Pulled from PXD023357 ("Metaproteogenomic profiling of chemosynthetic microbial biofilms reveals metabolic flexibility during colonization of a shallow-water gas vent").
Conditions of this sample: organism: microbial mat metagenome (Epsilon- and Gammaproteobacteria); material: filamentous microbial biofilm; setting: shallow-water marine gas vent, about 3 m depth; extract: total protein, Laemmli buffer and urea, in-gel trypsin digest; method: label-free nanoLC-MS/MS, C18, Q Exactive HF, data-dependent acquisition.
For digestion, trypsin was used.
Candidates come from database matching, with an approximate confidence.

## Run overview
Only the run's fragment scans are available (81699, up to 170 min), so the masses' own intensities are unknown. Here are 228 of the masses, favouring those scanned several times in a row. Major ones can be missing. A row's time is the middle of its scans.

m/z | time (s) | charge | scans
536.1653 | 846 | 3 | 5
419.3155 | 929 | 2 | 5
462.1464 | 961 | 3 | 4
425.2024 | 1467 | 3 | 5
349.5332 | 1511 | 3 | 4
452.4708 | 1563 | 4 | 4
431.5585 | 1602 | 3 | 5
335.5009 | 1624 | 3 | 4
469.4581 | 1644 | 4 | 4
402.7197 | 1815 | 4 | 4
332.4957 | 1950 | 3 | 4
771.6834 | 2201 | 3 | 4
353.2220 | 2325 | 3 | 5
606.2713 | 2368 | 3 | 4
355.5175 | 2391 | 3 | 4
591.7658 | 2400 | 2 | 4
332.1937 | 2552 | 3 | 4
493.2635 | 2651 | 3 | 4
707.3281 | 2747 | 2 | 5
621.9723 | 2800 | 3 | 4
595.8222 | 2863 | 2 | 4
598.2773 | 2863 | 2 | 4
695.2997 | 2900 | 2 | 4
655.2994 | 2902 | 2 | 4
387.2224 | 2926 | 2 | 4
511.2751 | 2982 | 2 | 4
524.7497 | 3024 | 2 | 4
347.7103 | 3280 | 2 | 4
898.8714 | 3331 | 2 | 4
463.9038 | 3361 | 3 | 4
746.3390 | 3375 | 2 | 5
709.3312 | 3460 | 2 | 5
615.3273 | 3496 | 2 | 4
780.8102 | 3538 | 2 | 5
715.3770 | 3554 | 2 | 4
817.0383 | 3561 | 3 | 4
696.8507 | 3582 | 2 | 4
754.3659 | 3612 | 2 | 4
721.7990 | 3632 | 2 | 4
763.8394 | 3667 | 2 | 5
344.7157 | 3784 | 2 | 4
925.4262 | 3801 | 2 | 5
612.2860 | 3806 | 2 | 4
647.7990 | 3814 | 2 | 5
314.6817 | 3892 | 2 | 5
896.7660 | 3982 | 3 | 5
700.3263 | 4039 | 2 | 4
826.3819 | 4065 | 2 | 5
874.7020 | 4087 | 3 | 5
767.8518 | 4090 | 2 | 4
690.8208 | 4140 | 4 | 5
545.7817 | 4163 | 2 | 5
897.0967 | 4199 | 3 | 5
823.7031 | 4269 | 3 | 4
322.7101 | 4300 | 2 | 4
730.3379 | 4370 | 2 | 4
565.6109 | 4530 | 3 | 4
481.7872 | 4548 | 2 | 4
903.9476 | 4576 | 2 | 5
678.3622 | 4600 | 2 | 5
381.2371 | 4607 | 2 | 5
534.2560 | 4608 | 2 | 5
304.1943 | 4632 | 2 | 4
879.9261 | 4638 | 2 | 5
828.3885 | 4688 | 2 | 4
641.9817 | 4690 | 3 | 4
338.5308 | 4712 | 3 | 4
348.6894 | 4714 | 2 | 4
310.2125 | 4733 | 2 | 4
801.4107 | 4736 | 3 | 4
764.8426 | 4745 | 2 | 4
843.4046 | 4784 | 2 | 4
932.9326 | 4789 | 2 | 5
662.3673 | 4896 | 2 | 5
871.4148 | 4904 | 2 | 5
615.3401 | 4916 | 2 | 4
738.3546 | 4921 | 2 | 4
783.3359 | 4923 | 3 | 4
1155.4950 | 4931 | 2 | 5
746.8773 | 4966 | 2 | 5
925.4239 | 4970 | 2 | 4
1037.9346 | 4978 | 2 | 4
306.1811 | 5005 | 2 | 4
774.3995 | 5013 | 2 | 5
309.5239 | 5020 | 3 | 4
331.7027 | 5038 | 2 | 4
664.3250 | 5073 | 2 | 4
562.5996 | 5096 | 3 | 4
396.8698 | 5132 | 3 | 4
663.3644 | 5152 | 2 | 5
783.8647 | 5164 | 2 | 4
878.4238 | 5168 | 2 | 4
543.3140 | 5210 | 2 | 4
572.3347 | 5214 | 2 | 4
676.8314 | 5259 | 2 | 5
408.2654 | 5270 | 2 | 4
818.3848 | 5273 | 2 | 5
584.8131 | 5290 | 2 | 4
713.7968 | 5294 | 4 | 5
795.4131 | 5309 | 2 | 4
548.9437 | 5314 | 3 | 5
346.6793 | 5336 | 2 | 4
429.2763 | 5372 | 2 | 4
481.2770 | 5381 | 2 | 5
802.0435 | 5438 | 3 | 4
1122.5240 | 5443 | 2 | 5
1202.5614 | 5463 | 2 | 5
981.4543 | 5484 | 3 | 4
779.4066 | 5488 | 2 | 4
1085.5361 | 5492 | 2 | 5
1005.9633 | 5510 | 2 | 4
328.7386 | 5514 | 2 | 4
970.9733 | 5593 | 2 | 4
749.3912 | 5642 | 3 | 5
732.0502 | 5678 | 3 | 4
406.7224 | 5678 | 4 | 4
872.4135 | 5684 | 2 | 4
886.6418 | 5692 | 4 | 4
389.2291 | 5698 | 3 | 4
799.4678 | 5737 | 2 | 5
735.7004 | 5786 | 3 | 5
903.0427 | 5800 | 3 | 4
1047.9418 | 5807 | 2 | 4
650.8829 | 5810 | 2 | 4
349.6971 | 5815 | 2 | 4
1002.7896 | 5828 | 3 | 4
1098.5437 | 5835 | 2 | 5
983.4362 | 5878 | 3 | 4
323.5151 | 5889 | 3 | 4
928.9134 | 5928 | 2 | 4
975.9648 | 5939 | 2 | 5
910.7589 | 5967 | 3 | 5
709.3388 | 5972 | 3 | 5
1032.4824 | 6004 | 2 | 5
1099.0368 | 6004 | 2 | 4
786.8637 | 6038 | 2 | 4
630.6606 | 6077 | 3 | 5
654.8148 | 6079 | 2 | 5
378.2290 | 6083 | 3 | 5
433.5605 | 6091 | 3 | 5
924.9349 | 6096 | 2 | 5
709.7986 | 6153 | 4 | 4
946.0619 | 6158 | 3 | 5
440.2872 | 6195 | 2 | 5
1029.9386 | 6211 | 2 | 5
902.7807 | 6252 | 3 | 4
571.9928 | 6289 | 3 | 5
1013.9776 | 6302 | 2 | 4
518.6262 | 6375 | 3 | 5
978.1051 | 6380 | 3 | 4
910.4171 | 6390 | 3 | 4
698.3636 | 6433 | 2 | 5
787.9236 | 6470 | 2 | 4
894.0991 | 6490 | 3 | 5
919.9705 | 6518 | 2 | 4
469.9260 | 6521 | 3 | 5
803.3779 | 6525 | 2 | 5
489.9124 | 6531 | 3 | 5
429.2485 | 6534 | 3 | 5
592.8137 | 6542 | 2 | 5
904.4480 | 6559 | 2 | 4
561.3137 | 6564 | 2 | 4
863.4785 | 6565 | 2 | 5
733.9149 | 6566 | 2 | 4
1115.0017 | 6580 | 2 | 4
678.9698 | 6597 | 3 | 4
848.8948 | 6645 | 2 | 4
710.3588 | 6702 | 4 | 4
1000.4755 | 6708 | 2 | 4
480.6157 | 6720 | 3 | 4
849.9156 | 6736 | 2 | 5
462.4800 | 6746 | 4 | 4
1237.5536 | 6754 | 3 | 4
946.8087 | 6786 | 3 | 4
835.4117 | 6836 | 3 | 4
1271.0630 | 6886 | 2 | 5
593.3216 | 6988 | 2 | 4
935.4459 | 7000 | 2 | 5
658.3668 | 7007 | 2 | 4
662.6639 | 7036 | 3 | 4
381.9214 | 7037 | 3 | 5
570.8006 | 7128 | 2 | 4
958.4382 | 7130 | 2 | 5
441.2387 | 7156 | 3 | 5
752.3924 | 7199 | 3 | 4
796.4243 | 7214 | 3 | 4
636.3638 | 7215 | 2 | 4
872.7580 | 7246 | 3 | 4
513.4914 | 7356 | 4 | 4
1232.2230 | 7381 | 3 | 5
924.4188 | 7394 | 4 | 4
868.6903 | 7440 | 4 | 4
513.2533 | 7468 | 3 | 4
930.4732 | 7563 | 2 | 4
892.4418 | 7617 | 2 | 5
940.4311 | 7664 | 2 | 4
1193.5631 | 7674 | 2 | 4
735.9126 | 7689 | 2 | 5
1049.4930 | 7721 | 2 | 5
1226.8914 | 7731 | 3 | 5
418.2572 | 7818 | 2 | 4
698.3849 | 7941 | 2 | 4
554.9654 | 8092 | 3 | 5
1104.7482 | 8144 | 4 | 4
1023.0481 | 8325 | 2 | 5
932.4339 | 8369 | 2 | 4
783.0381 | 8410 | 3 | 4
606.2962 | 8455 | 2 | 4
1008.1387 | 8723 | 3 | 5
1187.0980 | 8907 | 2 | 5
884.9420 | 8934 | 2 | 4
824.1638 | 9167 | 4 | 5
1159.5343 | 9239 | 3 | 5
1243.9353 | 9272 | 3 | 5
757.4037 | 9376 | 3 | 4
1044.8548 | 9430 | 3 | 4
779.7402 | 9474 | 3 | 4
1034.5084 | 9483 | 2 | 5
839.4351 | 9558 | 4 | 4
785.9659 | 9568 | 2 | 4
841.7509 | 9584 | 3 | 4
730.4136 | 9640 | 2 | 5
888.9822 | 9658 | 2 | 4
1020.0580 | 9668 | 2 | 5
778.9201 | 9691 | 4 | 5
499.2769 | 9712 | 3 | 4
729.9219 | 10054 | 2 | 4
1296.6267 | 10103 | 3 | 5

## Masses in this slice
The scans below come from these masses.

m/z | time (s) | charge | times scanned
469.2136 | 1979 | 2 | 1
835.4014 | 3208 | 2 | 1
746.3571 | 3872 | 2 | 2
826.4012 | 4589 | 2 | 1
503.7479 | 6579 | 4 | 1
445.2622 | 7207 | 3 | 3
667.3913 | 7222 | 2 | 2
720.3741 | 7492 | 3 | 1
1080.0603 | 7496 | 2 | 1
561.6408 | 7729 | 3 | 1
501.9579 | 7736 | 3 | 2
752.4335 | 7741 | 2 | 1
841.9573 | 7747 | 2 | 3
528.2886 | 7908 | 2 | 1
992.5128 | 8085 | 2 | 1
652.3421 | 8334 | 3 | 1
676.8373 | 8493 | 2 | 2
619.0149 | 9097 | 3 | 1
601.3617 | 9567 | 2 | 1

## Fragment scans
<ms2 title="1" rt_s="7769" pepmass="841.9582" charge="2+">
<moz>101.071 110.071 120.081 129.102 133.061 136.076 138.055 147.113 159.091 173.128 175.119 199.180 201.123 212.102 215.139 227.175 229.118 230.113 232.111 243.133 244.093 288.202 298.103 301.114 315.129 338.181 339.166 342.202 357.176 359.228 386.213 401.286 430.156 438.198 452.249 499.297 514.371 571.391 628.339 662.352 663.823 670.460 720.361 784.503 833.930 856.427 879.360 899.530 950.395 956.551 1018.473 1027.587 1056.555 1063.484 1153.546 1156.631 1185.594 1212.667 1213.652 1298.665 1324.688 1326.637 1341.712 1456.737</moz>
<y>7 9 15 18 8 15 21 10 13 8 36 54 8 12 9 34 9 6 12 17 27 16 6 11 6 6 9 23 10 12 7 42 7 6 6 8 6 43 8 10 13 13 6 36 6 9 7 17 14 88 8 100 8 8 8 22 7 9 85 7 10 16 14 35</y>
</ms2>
Identified fragments:
ion	m/z
Imm-Q	101.071
y1+	175.119
a2+	199.180
int(LD-CO)	201.123
b2+	227.175
int(LD)	229.118
int(DQ)	244.093
y2+	288.202
int(DQG)	301.114
int(QGE)	315.129
b3+	342.202
int(LDQ)	357.176
y3+	401.286
int(DQGE)	430.156
b4-H2O+	452.249
y4+	514.371
y5+	571.391
y13-H2O++	662.352
y6+	670.460
y14-NH3++	720.361
y7+	784.503
y8+	899.530
y9+	956.551
y10+	1027.587
y11+	1156.631
y12+	1213.652
y13-NH3+	1324.688
y13+	1341.712
y14+	1456.737
Possible sequences: {"LLDQGEAGDNVGILLR": "highly likely, 90%"}

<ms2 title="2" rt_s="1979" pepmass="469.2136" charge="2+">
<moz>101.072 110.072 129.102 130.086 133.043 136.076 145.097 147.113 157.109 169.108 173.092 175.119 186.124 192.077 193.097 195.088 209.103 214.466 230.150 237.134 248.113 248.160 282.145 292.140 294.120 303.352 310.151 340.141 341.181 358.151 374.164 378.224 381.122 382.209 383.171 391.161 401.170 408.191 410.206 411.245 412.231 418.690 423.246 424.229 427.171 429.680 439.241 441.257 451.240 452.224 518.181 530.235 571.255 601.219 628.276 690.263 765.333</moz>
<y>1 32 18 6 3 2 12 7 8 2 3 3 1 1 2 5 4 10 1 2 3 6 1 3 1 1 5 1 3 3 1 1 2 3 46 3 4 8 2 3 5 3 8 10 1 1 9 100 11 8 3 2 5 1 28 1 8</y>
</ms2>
Identified fragments:
ion	m/z
Imm-H	110.072
y1-H2O+	129.102
y1-NH3+	130.086
Imm-C(cam)	133.043
Imm-Y	136.076
a2+	145.097
y1+	147.113
b2+	173.092
int(HG)	195.088
int(AH)	209.103
y2-H2O+	230.150
y2+	248.160
b3-H2O+	292.140
b3+	310.151
int(HGY)	358.151
y6-H2O++	374.164
int(GYC(cam))	381.122
y6++	383.171
y3-NH3+	391.161
y3+	408.191
y7++	418.690
int(HGYC(cam))	518.181
b5+	530.235
y4+	571.255
y5+	628.276
b6+	690.263
y6+	765.333
Possible sequences: {"TAHGYC(cam)TK": "almost certain, 99%"}

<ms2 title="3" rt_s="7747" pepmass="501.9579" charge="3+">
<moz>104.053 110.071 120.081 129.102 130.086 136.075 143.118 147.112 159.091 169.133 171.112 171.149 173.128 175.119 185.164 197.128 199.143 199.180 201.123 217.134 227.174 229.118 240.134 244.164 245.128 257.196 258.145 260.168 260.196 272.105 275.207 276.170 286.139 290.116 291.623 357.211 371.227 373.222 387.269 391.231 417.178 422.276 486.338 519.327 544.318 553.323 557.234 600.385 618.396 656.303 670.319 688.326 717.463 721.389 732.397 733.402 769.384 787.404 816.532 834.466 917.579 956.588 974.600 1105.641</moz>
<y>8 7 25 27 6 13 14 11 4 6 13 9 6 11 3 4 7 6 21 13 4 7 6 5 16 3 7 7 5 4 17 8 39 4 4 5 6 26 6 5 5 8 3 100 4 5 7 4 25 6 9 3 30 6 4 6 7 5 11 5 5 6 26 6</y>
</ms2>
Identified fragments:
ion	m/z
Imm-M	104.053
Imm-F	120.081
y1-H2O+	129.102
y1-NH3+	130.086
a2+	143.118
y1+	147.112
int(VP-CO)	169.133
b2+	171.112
int(VV-CO)	171.149
int(TV-CO)	173.128
int(VP)	197.128
int(VV)	199.143
int(TV)	201.123
int(PF-CO)	217.134
int(DL)	229.118
int(PF)	245.128
y2-H2O+	257.196
a3+	258.145
y4++	260.168
int(MGT-H2O)	272.105
y2+	275.207
int(FK)	276.170
b3+	286.139
int(MGT)	290.116
int(GTVV)	357.211
int(PFK)	373.222
int(GDLM)	417.178
y3+	422.276
y4+	519.327
y10-H2O++	544.318
y10++	553.323
y5+	618.396
b7-H2O+	670.319
b7+	688.326
y6+	717.463
b8-H2O+	769.384
b8+	787.404
y7+	816.532
y8+	917.579
y9-H2O+	956.588
y9+	974.600
y10+	1105.641
Possible sequences: {"IGDLMGTVVVPFKK": "almost certain, 99%"}

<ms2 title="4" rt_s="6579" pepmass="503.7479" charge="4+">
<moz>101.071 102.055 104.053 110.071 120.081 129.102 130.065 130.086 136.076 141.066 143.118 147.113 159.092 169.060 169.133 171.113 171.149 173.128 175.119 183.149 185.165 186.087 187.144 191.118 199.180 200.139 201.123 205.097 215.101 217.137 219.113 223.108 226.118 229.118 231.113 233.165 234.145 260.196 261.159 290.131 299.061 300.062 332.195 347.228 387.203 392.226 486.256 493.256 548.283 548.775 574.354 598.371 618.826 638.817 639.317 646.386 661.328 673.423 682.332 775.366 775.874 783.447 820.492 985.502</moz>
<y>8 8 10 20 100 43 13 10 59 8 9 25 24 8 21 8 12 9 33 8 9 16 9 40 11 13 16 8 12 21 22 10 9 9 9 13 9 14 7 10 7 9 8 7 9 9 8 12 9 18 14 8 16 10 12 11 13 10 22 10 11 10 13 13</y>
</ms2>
Identified fragments:
ion	m/z
Imm-Q	101.071
Imm-M	104.053
Imm-H	110.071
Imm-F	120.081
Imm-Y	136.076
Imm-W	159.092
y1+	175.119
a2+	191.118
y3-NH3++	200.139
b2+	219.113
int(FI-CO)	233.165
int(FI)	261.159
b3+	332.195
y6++	392.226
y8++	493.256
y9-H2O++	548.283
y9-NH3++	548.775
y10++	638.817
y10++ 13C	639.317
y5+	646.386
y11++	682.332
y12++	775.366
y12++ 13C	775.874
y6+	783.447
y8+	985.502
Possible sequences: {"AFIMWSYQSDHTQ(deam)LKR": "highly likely, 95%"}

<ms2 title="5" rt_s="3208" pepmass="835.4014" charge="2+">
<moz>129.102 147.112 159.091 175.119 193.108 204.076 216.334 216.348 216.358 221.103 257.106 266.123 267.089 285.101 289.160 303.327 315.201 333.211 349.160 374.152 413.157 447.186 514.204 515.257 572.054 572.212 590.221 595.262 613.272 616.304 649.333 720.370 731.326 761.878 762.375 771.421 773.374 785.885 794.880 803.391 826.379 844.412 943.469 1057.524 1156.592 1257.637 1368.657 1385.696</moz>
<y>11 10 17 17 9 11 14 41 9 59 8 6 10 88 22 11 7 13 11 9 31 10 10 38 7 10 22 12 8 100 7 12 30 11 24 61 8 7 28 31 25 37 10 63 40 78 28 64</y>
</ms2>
Identified fragments:
ion	m/z
y1+	175.119
b2-CH4SO+	221.103
a2+	257.106
b2-H2O+	267.089
b2+	285.101
y2+	289.160
int(HNP)	349.160
y4+	515.257
b5+	595.262
y5+	616.304
y6+	731.326
y7+	844.412
y8+	943.469
Possible sequences: {"M(ox)HNPVEVIDTPENR via the M+3 peak": "almost certain, 98%"}

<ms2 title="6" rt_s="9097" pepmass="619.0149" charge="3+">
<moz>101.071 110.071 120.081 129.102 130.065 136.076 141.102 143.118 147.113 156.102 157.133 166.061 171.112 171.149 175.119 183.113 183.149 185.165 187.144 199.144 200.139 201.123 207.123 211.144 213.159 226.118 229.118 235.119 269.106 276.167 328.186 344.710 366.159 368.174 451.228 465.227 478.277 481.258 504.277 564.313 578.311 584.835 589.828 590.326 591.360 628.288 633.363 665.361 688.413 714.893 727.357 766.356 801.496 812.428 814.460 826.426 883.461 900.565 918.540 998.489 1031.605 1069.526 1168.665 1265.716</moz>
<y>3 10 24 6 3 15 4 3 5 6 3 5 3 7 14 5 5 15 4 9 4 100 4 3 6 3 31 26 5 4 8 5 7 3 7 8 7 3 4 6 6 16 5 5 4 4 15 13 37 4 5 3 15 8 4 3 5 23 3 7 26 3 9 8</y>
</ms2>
Identified fragments:
ion	m/z
Imm-H	110.071
Imm-F	120.081
Imm-Y	136.076
y1+	175.119
y6++	344.710
int(PHM)	366.159
int(HMV)	368.174
int(PHMV)	465.227
y4+	478.277
int(HMVI)	481.258
int(PHMVI)	578.311
y10++	584.835
y5+	591.360
y11++	633.363
y6+	688.413
y12++	714.893
y7+	801.496
y8+	900.565
y9+	1031.605
y10+	1168.665
y11+	1265.716
Possible sequences: {"DVVIYPHMVIPLFVGR": "almost certain, 98%"}

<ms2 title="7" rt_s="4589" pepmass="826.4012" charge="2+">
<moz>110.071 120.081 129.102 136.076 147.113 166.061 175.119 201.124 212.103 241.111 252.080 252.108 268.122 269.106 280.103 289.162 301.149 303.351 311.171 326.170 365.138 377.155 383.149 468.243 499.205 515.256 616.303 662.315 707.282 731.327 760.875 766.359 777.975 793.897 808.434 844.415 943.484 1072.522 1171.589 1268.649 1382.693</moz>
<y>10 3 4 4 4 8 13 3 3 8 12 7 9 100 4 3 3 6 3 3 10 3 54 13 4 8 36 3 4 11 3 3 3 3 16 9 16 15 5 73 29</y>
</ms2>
Identified fragments:
ion	m/z
Imm-H	110.071
y1+	175.119
int(NP)	212.103
a2+	241.111
int(HN)	252.108
b2+	269.106
y2+	289.162
int(NPV)	311.171
int(PVE)	326.170
b3-H2O+	365.138
b3+	383.149
y4+	515.256
y5+	616.303
y6+	731.327
y7+	844.415
y8+	943.484
y9+	1072.522
y10+	1171.589
y11+	1268.649
y12+	1382.693
Possible sequences: {"MHNPVEVIDTPENR via the M+1 peak": "almost certain, 99%"}

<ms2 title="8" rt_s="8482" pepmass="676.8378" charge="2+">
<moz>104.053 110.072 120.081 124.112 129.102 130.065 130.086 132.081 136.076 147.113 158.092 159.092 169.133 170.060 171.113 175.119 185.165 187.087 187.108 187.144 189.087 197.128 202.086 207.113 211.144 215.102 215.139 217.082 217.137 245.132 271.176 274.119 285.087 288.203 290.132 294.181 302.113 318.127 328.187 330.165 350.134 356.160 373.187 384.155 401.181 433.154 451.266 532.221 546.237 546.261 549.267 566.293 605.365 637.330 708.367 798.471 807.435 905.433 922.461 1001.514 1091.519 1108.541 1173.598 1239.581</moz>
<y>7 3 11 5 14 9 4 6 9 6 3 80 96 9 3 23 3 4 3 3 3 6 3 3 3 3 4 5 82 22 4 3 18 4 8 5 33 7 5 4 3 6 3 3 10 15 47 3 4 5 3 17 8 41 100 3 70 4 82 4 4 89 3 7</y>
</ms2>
Identified fragments:
ion	m/z
Imm-M	104.053
Imm-Y	136.076
y1-NH3+	158.092
Imm-W	159.092
int(VA)	171.113
y1+	175.119
int(DV-CO)	187.108
int(DV)	215.102
a2+	217.137
b2+	245.132
y2-NH3+	271.176
int(WD-CO)	274.119
y2+	288.203
int(MW-CO)	290.132
int(WD)	302.113
int(MW)	318.127
int(ADY)	350.134
int(WDV)	401.181
int(MWD)	433.154
y3+	451.266
int(MWDV)	532.221
b4+	546.237
y9-NH3++	546.261
y4-NH3+	549.267
y4+	566.293
y5+	637.330
y6+	708.367
y7+	807.435
y8-NH3+	905.433
y8+	922.461
y9-NH3+	1091.519
y9+	1108.541
y10+	1239.581
Possible sequences: {"LMWDVAADYLR": "almost certain, 99%"}

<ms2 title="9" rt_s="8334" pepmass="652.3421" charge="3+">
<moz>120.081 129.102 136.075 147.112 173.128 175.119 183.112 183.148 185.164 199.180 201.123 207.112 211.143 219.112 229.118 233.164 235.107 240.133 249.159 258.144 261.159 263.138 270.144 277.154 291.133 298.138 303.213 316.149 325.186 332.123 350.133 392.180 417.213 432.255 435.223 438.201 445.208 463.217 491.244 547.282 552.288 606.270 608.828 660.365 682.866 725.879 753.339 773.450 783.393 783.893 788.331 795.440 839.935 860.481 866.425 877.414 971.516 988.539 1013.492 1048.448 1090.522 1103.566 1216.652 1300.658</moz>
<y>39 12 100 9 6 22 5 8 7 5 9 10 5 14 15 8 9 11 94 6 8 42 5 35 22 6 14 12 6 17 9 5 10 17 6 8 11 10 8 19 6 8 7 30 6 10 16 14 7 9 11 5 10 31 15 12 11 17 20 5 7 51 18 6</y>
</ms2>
Identified fragments:
ion	m/z
Imm-F	120.081
Imm-Y	136.075
int(SI-CO)	173.128
y1+	175.119
int(SI-H2O)	183.112
int(SI)	201.123
int(SF-CO)	207.112
int(LD)	229.118
int(FI-CO)	233.164
int(SF)	235.107
int(EK-H2O)	240.133
a2+	249.159
int(EK)	258.144
int(FI)	261.159
b2+	277.154
int(LDS-H2O)	298.138
y2+	303.213
int(LDS)	316.149
int(DSF-H2O)	332.123
int(DSF)	350.133
int(YLD)	392.180
y3+	432.255
int(LDSF)	463.217
y4+	547.282
y9++	552.288
y10++	608.828
y5+	660.365
y12++	725.879
y6+	773.450
y13++	783.393
y13++ 13C	783.893
y14++	839.935
y7+	860.481
y8-NH3+	971.516
y8+	988.539
y9+	1103.566
y10+	1216.652
Possible sequences: {"LYLDSFIDQSIIDEKR": "almost certain, 99%"}

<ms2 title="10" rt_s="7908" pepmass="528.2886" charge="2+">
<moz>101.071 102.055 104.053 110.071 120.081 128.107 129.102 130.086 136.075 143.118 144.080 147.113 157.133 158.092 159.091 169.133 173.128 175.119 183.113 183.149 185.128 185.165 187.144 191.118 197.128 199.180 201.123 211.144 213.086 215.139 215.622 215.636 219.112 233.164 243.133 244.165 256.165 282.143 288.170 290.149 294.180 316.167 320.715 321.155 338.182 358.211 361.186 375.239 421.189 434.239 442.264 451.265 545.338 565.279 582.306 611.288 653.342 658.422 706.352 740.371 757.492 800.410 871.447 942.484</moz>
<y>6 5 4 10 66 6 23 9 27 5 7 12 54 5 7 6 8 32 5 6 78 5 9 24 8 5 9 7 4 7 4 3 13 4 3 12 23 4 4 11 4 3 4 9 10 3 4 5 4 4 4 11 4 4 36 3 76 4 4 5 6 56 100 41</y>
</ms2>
Identified fragments:
ion	m/z
Imm-M	104.053
Imm-F	120.081
Imm-Y	136.075
a2+	157.133
y1-NH3+	158.092
y1+	175.119
b2+	185.128
int(AF-CO)	191.118
int(AF)	219.112
b3+	256.165
int(AAF)	290.149
int(AML)	316.167
y2-NH3+	321.155
y2+	338.182
int(AAFA)	361.186
int(AFAM)	421.189
y3-NH3+	434.239
y3+	451.265
y4-NH3+	565.279
y4+	582.306
y5+	653.342
y6+	800.410
y7+	871.447
y8+	942.484
Possible sequences: {"IAAFAMLYR": "almost certain, 99%"}

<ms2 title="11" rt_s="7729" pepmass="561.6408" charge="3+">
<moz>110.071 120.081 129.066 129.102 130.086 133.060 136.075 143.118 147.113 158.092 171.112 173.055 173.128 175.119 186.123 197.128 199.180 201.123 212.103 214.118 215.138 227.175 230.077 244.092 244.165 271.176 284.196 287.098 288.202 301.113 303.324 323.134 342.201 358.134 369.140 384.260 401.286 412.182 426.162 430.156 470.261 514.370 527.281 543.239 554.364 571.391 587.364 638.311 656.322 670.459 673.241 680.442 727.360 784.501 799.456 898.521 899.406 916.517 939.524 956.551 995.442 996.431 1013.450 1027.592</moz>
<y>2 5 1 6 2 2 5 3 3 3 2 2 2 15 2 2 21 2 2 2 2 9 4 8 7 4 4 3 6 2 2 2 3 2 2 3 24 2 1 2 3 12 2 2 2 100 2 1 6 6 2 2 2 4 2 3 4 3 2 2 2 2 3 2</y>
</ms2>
The same neutral mass as scan 1, at another charge. The peaks in common include that scan's y2+, y3+, y4+, y5+, y6+, y7+, y9+ and y10+.
Identified fragments:
ion	m/z
int(AG)	129.066
int(GI-CO)	143.118
y1-NH3+	158.092
int(GI)	171.112
int(GD)	173.055
y1+	175.119
int(NV-CO)	186.123
a2+	199.180
int(NV)	214.118
b2+	227.175
int(DN)	230.077
int(DQ)	244.092
y2-NH3+	271.176
int(GIL)	284.196
int(GDN)	287.098
y2+	288.202
int(DQG)	301.113
b3+	342.201
int(AGDN)	358.134
y3-NH3+	384.260
y3+	401.286
int(DQGE)	430.156
b4+	470.261
y4+	514.370
b5+	527.281
y5-NH3+	554.364
y5+	571.391
b6-H2O+	638.311
b6+	656.322
y6+	670.459
b7+	727.360
y7+	784.501
b9+	899.406
y9-NH3+	939.524
y9+	956.551
b10-H2O+	995.442
b10-NH3+	996.431
b10+	1013.450
y10+	1027.592
Possible sequences: {"LLDQGEAGDNVGILLR": "highly likely, 90%"}

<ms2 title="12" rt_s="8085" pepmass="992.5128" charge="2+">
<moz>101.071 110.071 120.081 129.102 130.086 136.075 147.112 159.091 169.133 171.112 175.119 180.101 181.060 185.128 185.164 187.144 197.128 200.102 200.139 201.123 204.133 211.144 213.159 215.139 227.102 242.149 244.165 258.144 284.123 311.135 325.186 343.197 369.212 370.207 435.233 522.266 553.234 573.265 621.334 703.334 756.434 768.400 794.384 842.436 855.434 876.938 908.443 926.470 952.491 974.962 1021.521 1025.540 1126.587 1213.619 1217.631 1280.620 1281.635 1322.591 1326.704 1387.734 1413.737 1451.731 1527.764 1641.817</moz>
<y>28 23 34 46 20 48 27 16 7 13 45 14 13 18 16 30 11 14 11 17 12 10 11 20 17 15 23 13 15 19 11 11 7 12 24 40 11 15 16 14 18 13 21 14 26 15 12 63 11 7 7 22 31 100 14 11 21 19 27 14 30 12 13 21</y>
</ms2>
Identified fragments:
ion	m/z
Imm-Q	101.071
Imm-F	120.081
Imm-Y	136.075
int(VA)	171.112
y1+	175.119
a2+	187.144
b2-H2O+	197.128
int(SI)	201.123
b2+	215.139
int(LQ)	242.149
int(VAS)	258.144
b3-H2O+	325.186
b3+	343.197
y3+	435.233
y4+	522.266
y5+	621.334
y6+	768.400
y7+	855.434
y8+	926.470
y9+	1025.540
y10+	1126.587
y11+	1213.619
y12+	1326.704
y13+	1413.737
y14+	1527.764
y15+	1641.817
Possible sequences: {"TLQNNSISTVASFVSPYR": "almost certain, 99%"}

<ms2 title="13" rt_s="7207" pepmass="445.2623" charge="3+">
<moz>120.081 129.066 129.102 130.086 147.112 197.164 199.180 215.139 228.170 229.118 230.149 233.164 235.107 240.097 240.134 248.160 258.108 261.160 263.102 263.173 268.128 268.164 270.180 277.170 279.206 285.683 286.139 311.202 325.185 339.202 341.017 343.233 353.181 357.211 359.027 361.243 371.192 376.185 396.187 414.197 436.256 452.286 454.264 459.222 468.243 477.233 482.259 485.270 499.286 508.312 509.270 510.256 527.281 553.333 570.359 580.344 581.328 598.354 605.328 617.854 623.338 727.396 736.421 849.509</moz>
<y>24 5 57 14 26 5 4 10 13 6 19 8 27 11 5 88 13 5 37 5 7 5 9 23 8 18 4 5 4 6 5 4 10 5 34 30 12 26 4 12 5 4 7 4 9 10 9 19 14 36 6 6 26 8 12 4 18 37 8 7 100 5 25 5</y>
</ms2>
Identified fragments:
ion	m/z
Imm-F	120.081
y1-H2O+	129.102
y1-NH3+	130.086
y1+	147.112
int(IT)	215.139
b2+	228.170
int(ID)	229.118
y2-H2O+	230.149
int(FI-CO)	233.164
int(DF-CO)	235.107
int(EQ-H2O)	240.097
y2+	248.160
int(EQ)	258.108
int(FI)	261.160
int(DF)	263.102
b3-H2O+	339.202
y3-H2O+	343.233
int(EQL-H2O)	353.181
b3+	357.211
y3+	361.243
int(EQL)	371.192
int(IDF)	376.185
b4-NH3+	468.243
int(DFIT)	477.233
b4+	485.270
int(KEQL)	499.286
y4+	508.312
a5+	570.359
b5-H2O+	580.344
b5-NH3+	581.328
b5+	598.354
y5-H2O+	605.328
y10++	617.854
y5+	623.338
y6+	736.421
y7+	849.509
Possible sequences: {"VKEQLIDFITK": "almost certain, 99%"}

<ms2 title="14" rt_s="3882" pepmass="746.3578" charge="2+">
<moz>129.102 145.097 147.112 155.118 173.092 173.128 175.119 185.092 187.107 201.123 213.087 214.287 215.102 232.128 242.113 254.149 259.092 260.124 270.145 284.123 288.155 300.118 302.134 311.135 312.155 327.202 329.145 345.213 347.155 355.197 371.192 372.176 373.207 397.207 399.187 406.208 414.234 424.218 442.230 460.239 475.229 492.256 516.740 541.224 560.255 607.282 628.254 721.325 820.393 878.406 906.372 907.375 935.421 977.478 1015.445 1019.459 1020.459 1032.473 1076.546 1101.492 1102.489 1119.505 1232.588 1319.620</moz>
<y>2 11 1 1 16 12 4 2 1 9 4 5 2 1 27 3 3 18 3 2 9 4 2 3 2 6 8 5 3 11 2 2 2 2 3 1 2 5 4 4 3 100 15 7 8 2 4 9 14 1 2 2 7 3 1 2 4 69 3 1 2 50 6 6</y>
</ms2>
Identified fragments:
ion	m/z
a2+	145.097
b2+	173.092
int(SI-CO)	173.128
y1+	175.119
int(SP)	185.092
int(DV-CO)	187.107
int(SI)	201.123
int(PD)	213.087
int(DV)	215.102
a3+	232.128
b3-H2O+	242.113
b3+	260.124
int(SIS-H2O)	270.145
int(SIS)	288.155
int(SPD)	300.118
int(PDV)	312.155
int(DVN)	329.145
a4+	345.213
b4-H2O+	355.197
b4+	373.207
int(SPDV)	399.187
b5-H2O+	442.230
b5+	460.239
y4-NH3+	475.229
y4+	492.256
y9++	516.740
int(PDVND)	541.224
y10++	560.255
y5+	607.282
y6+	721.325
y7+	820.393
y8+	935.421
y9-NH3+	1015.445
y9+	1032.473
y10-H2O+	1101.492
y10-H2O+ 13C	1102.489
y10+	1119.505
y11+	1232.588
y12+	1319.620
Possible sequences: {"TASISPDVNDPGYR": "almost certain, 99%"}

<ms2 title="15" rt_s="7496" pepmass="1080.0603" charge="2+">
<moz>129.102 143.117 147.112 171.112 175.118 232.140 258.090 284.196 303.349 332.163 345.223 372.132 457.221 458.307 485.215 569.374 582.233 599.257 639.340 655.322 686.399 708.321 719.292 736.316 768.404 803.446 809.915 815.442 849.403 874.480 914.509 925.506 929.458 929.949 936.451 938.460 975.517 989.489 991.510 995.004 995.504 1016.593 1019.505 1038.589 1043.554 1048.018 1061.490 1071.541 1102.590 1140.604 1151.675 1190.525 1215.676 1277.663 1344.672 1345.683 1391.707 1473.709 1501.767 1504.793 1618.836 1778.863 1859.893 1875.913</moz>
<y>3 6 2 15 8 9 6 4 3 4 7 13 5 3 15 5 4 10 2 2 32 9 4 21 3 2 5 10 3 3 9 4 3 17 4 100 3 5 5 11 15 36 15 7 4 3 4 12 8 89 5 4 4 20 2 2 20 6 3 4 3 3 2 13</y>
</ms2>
Identified fragments:
ion	m/z
a2+	143.117
b2+	171.112
y1+	175.118
y2+	232.140
int(PC(cam))	258.090
b3+	284.196
y3+	345.223
int(PC(cam)N)	372.132
y4+	458.307
int(IPC(cam)N)	485.215
int(PC(cam)NIN)	599.257
y11++	639.340
b6+	655.322
y6+	686.399
int(PC(cam)NINH)	736.316
b7+	768.404
y14++	809.915
y7+	815.442
y8+	914.509
y16-H2O++	929.458
y16-NH3++	929.949
y16++	938.460
a9+	991.510
y17++	995.004
y17++ 13C	995.504
b9+	1019.505
y9+	1043.554
p-NH3++	1071.541
y10+	1140.604
y11+	1277.663
b12+	1344.672
b12+ 13C	1345.683
y12+	1391.707
b13+	1473.709
y13+	1504.793
y14+	1618.836
y15+	1778.863
y16+	1875.913
Possible sequences: {"AVIPC(cam)NINHPEVEPMIIGR": "almost certain, 99%"}

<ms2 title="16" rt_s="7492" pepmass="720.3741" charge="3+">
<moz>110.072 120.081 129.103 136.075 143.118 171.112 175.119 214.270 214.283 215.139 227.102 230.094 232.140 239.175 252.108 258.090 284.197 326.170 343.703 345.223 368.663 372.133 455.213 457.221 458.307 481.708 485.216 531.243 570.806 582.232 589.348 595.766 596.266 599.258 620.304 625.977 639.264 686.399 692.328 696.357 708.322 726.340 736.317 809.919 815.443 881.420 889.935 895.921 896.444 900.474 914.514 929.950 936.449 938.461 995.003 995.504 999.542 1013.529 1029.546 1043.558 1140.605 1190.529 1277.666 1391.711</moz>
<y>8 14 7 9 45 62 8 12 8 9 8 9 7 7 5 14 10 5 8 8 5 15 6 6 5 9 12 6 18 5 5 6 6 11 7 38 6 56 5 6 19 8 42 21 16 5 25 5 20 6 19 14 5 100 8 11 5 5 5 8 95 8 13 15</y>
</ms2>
Same neutral mass as scan 15, in a different charge state and at about the same time. The peaks in common include scan 15's y8+, y9+, y10+, y11+, y12+, y14++, y16++ and y17++.
Identified fragments:
ion	m/z
Imm-H	110.072
a2+	143.118
b2+	171.112
y1+	175.119
int(PE)	227.102
int(PC(cam)-CO)	230.094
y2+	232.140
int(NH)	252.108
int(PC(cam))	258.090
b3+	284.197
int(PEV)	326.170
y6++	343.703
y3+	345.223
int(PC(cam)N)	372.133
int(PEVE)	455.213
y4+	458.307
int(IPC(cam)N)	485.216
y10++	570.806
y5+	589.348
int(PC(cam)NIN)	599.258
y16+++	625.977
y6+	686.399
y12++	696.357
int(PC(cam)NINH)	736.317
y14++	809.919
y7+	815.443
y15-NH3++	881.420
y15++	889.935
y8+	914.514
y16-NH3++	929.950
y16++	938.461
y17++	995.003
y17++ 13C	995.504
y9+	1043.558
y10+	1140.605
y11+	1277.666
y12+	1391.711
Possible sequences: {"AVIPC(cam)NINHPEVEPMIIGR": "almost certain, 99%"}

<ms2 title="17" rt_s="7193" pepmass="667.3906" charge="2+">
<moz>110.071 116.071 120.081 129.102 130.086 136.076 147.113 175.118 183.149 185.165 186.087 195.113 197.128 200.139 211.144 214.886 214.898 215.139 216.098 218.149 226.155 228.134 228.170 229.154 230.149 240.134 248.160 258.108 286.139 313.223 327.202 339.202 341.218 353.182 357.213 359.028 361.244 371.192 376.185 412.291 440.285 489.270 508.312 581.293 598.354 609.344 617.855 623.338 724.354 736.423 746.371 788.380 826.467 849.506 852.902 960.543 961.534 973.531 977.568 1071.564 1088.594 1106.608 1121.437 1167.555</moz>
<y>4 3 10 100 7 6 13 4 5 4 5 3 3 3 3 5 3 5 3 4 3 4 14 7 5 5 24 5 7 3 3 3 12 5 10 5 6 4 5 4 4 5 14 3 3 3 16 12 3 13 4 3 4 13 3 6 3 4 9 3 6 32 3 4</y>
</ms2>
Same neutral mass as scan 13, in a different charge state and at about the same time. Recurring here: that scan's y1+, y2+, y3+, y4+, y5+, y6+, y7+ and y10++.
Identified fragments:
ion	m/z
Imm-F	120.081
y1-H2O+	129.102
y1-NH3+	130.086
y1+	147.113
int(IT-H2O)	197.128
b2-NH3+	211.144
int(IT)	215.139
b2+	228.170
y2-H2O+	230.149
y2+	248.160
int(EQ)	258.108
b3-H2O+	339.202
int(EQL-H2O)	353.182
b3+	357.213
y3+	361.244
int(EQL)	371.192
int(IDF)	376.185
int(LIDF)	489.270
y4+	508.312
b5+	598.354
y10-NH3++	609.344
y10++	617.855
y5+	623.338
y6+	736.423
b7+	826.467
y7+	849.506
y8-NH3+	960.543
b8+	973.531
y8+	977.568
y9-H2O+	1088.594
y9+	1106.608
Possible sequences: {"VKEQLIDFITK": "almost certain, 99%"}

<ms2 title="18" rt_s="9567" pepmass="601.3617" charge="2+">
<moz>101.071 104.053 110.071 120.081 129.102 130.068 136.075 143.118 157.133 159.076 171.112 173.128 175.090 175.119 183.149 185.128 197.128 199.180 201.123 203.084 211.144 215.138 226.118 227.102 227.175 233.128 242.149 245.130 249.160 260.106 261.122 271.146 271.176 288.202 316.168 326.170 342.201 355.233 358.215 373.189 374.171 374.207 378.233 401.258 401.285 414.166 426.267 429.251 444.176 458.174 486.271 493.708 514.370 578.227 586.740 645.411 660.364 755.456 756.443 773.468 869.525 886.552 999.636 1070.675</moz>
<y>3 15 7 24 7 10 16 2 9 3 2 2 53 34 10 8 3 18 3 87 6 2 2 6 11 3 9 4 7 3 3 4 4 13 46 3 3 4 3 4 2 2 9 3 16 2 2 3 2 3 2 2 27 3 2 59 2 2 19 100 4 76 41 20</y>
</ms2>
Identified fragments:
ion	m/z
Imm-Q	101.071
Imm-M	104.053
int(AL-CO)	157.133
a2+	175.090
y1+	175.119
int(AL)	185.128
int(LL-CO)	199.180
b2+	203.084
int(LL)	227.175
int(LQ)	242.149
int(ML)	245.130
int(QM)	260.106
y2-NH3+	271.176
y2+	288.202
b3+	316.168
int(LLQ)	355.233
int(MLL)	358.215
int(LQM)	373.189
a4+	401.258
y3+	401.285
int(ALLQ)	426.267
b4+	429.251
int(LLQM)	486.271
y4+	514.370
y5+	645.411
y6-NH3+	756.443
y6+	773.468
y7-NH3+	869.525
y7+	886.552
y8+	999.636
y9+	1070.675
Possible sequences: {"MALLQMLLIR": "almost certain, 99%"}

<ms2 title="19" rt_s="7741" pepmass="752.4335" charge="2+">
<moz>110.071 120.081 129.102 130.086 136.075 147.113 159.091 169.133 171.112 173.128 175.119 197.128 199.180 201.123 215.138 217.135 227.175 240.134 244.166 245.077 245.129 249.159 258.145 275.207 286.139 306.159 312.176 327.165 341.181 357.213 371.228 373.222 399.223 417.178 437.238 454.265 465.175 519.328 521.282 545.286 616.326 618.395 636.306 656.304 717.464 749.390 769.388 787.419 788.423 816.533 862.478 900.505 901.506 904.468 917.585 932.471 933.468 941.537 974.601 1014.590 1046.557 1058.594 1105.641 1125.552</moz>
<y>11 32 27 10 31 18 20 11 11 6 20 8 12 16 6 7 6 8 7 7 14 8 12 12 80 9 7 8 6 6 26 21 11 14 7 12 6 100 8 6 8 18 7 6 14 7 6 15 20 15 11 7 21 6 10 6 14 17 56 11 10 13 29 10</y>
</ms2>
Same neutral mass as scan 3, in a different charge state and at about the same time. The peaks in common include that scan's y2+, y4+, y5+, y6+, y7+, y8+, y9+ and y10+.
Identified fragments:
ion	m/z
Imm-F	120.081
y1-H2O+	129.102
y1-NH3+	130.086
y1+	147.113
int(VP-CO)	169.133
b2+	171.112
int(TV-CO)	173.128
int(VP)	197.128
int(TV)	201.123
int(LM-CO)	217.135
int(LM)	245.129
a3+	258.145
y2+	275.207
b3+	286.139
int(GTVV)	357.213
a4+	371.228
int(PFK)	373.222
b4+	399.223
int(GDLM)	417.178
y4+	519.328
y5+	618.395
y6+	717.464
b8-H2O+	769.388
y7+	816.533
y8+	917.585
y9+	974.601
y10+	1105.641
Possible sequences: {"IGDLMGTVVVPFKK": "almost certain, 99%"}

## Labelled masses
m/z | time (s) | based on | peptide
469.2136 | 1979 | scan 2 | TAHGYC(cam)TK
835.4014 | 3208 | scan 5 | M(ox)HNPVEVIDTPENR via the M+3 peak
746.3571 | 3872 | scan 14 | TASISPDVNDPGYR
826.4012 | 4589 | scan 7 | MHNPVEVIDTPENR via the M+1 peak
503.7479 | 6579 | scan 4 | AFIMWSYQSDHTQ(deam)LKR
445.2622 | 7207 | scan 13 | VKEQLIDFITK
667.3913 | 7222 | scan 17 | VKEQLIDFITK
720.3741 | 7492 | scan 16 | AVIPC(cam)NINHPEVEPMIIGR
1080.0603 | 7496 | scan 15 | AVIPC(cam)NINHPEVEPMIIGR
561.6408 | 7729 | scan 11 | LLDQGEAGDNVGILLR
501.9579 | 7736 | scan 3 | IGDLMGTVVVPFKK
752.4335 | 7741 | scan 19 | IGDLMGTVVVPFKK
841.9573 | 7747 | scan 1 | LLDQGEAGDNVGILLR
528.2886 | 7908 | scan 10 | IAAFAMLYR
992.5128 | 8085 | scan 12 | TLQNNSISTVASFVSPYR
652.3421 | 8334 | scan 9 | LYLDSFIDQSIIDEKR
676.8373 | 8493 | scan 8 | LMWDVAADYLR
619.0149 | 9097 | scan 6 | DVVIYPHMVIPLFVGR
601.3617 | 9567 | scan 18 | MALLQMLLIR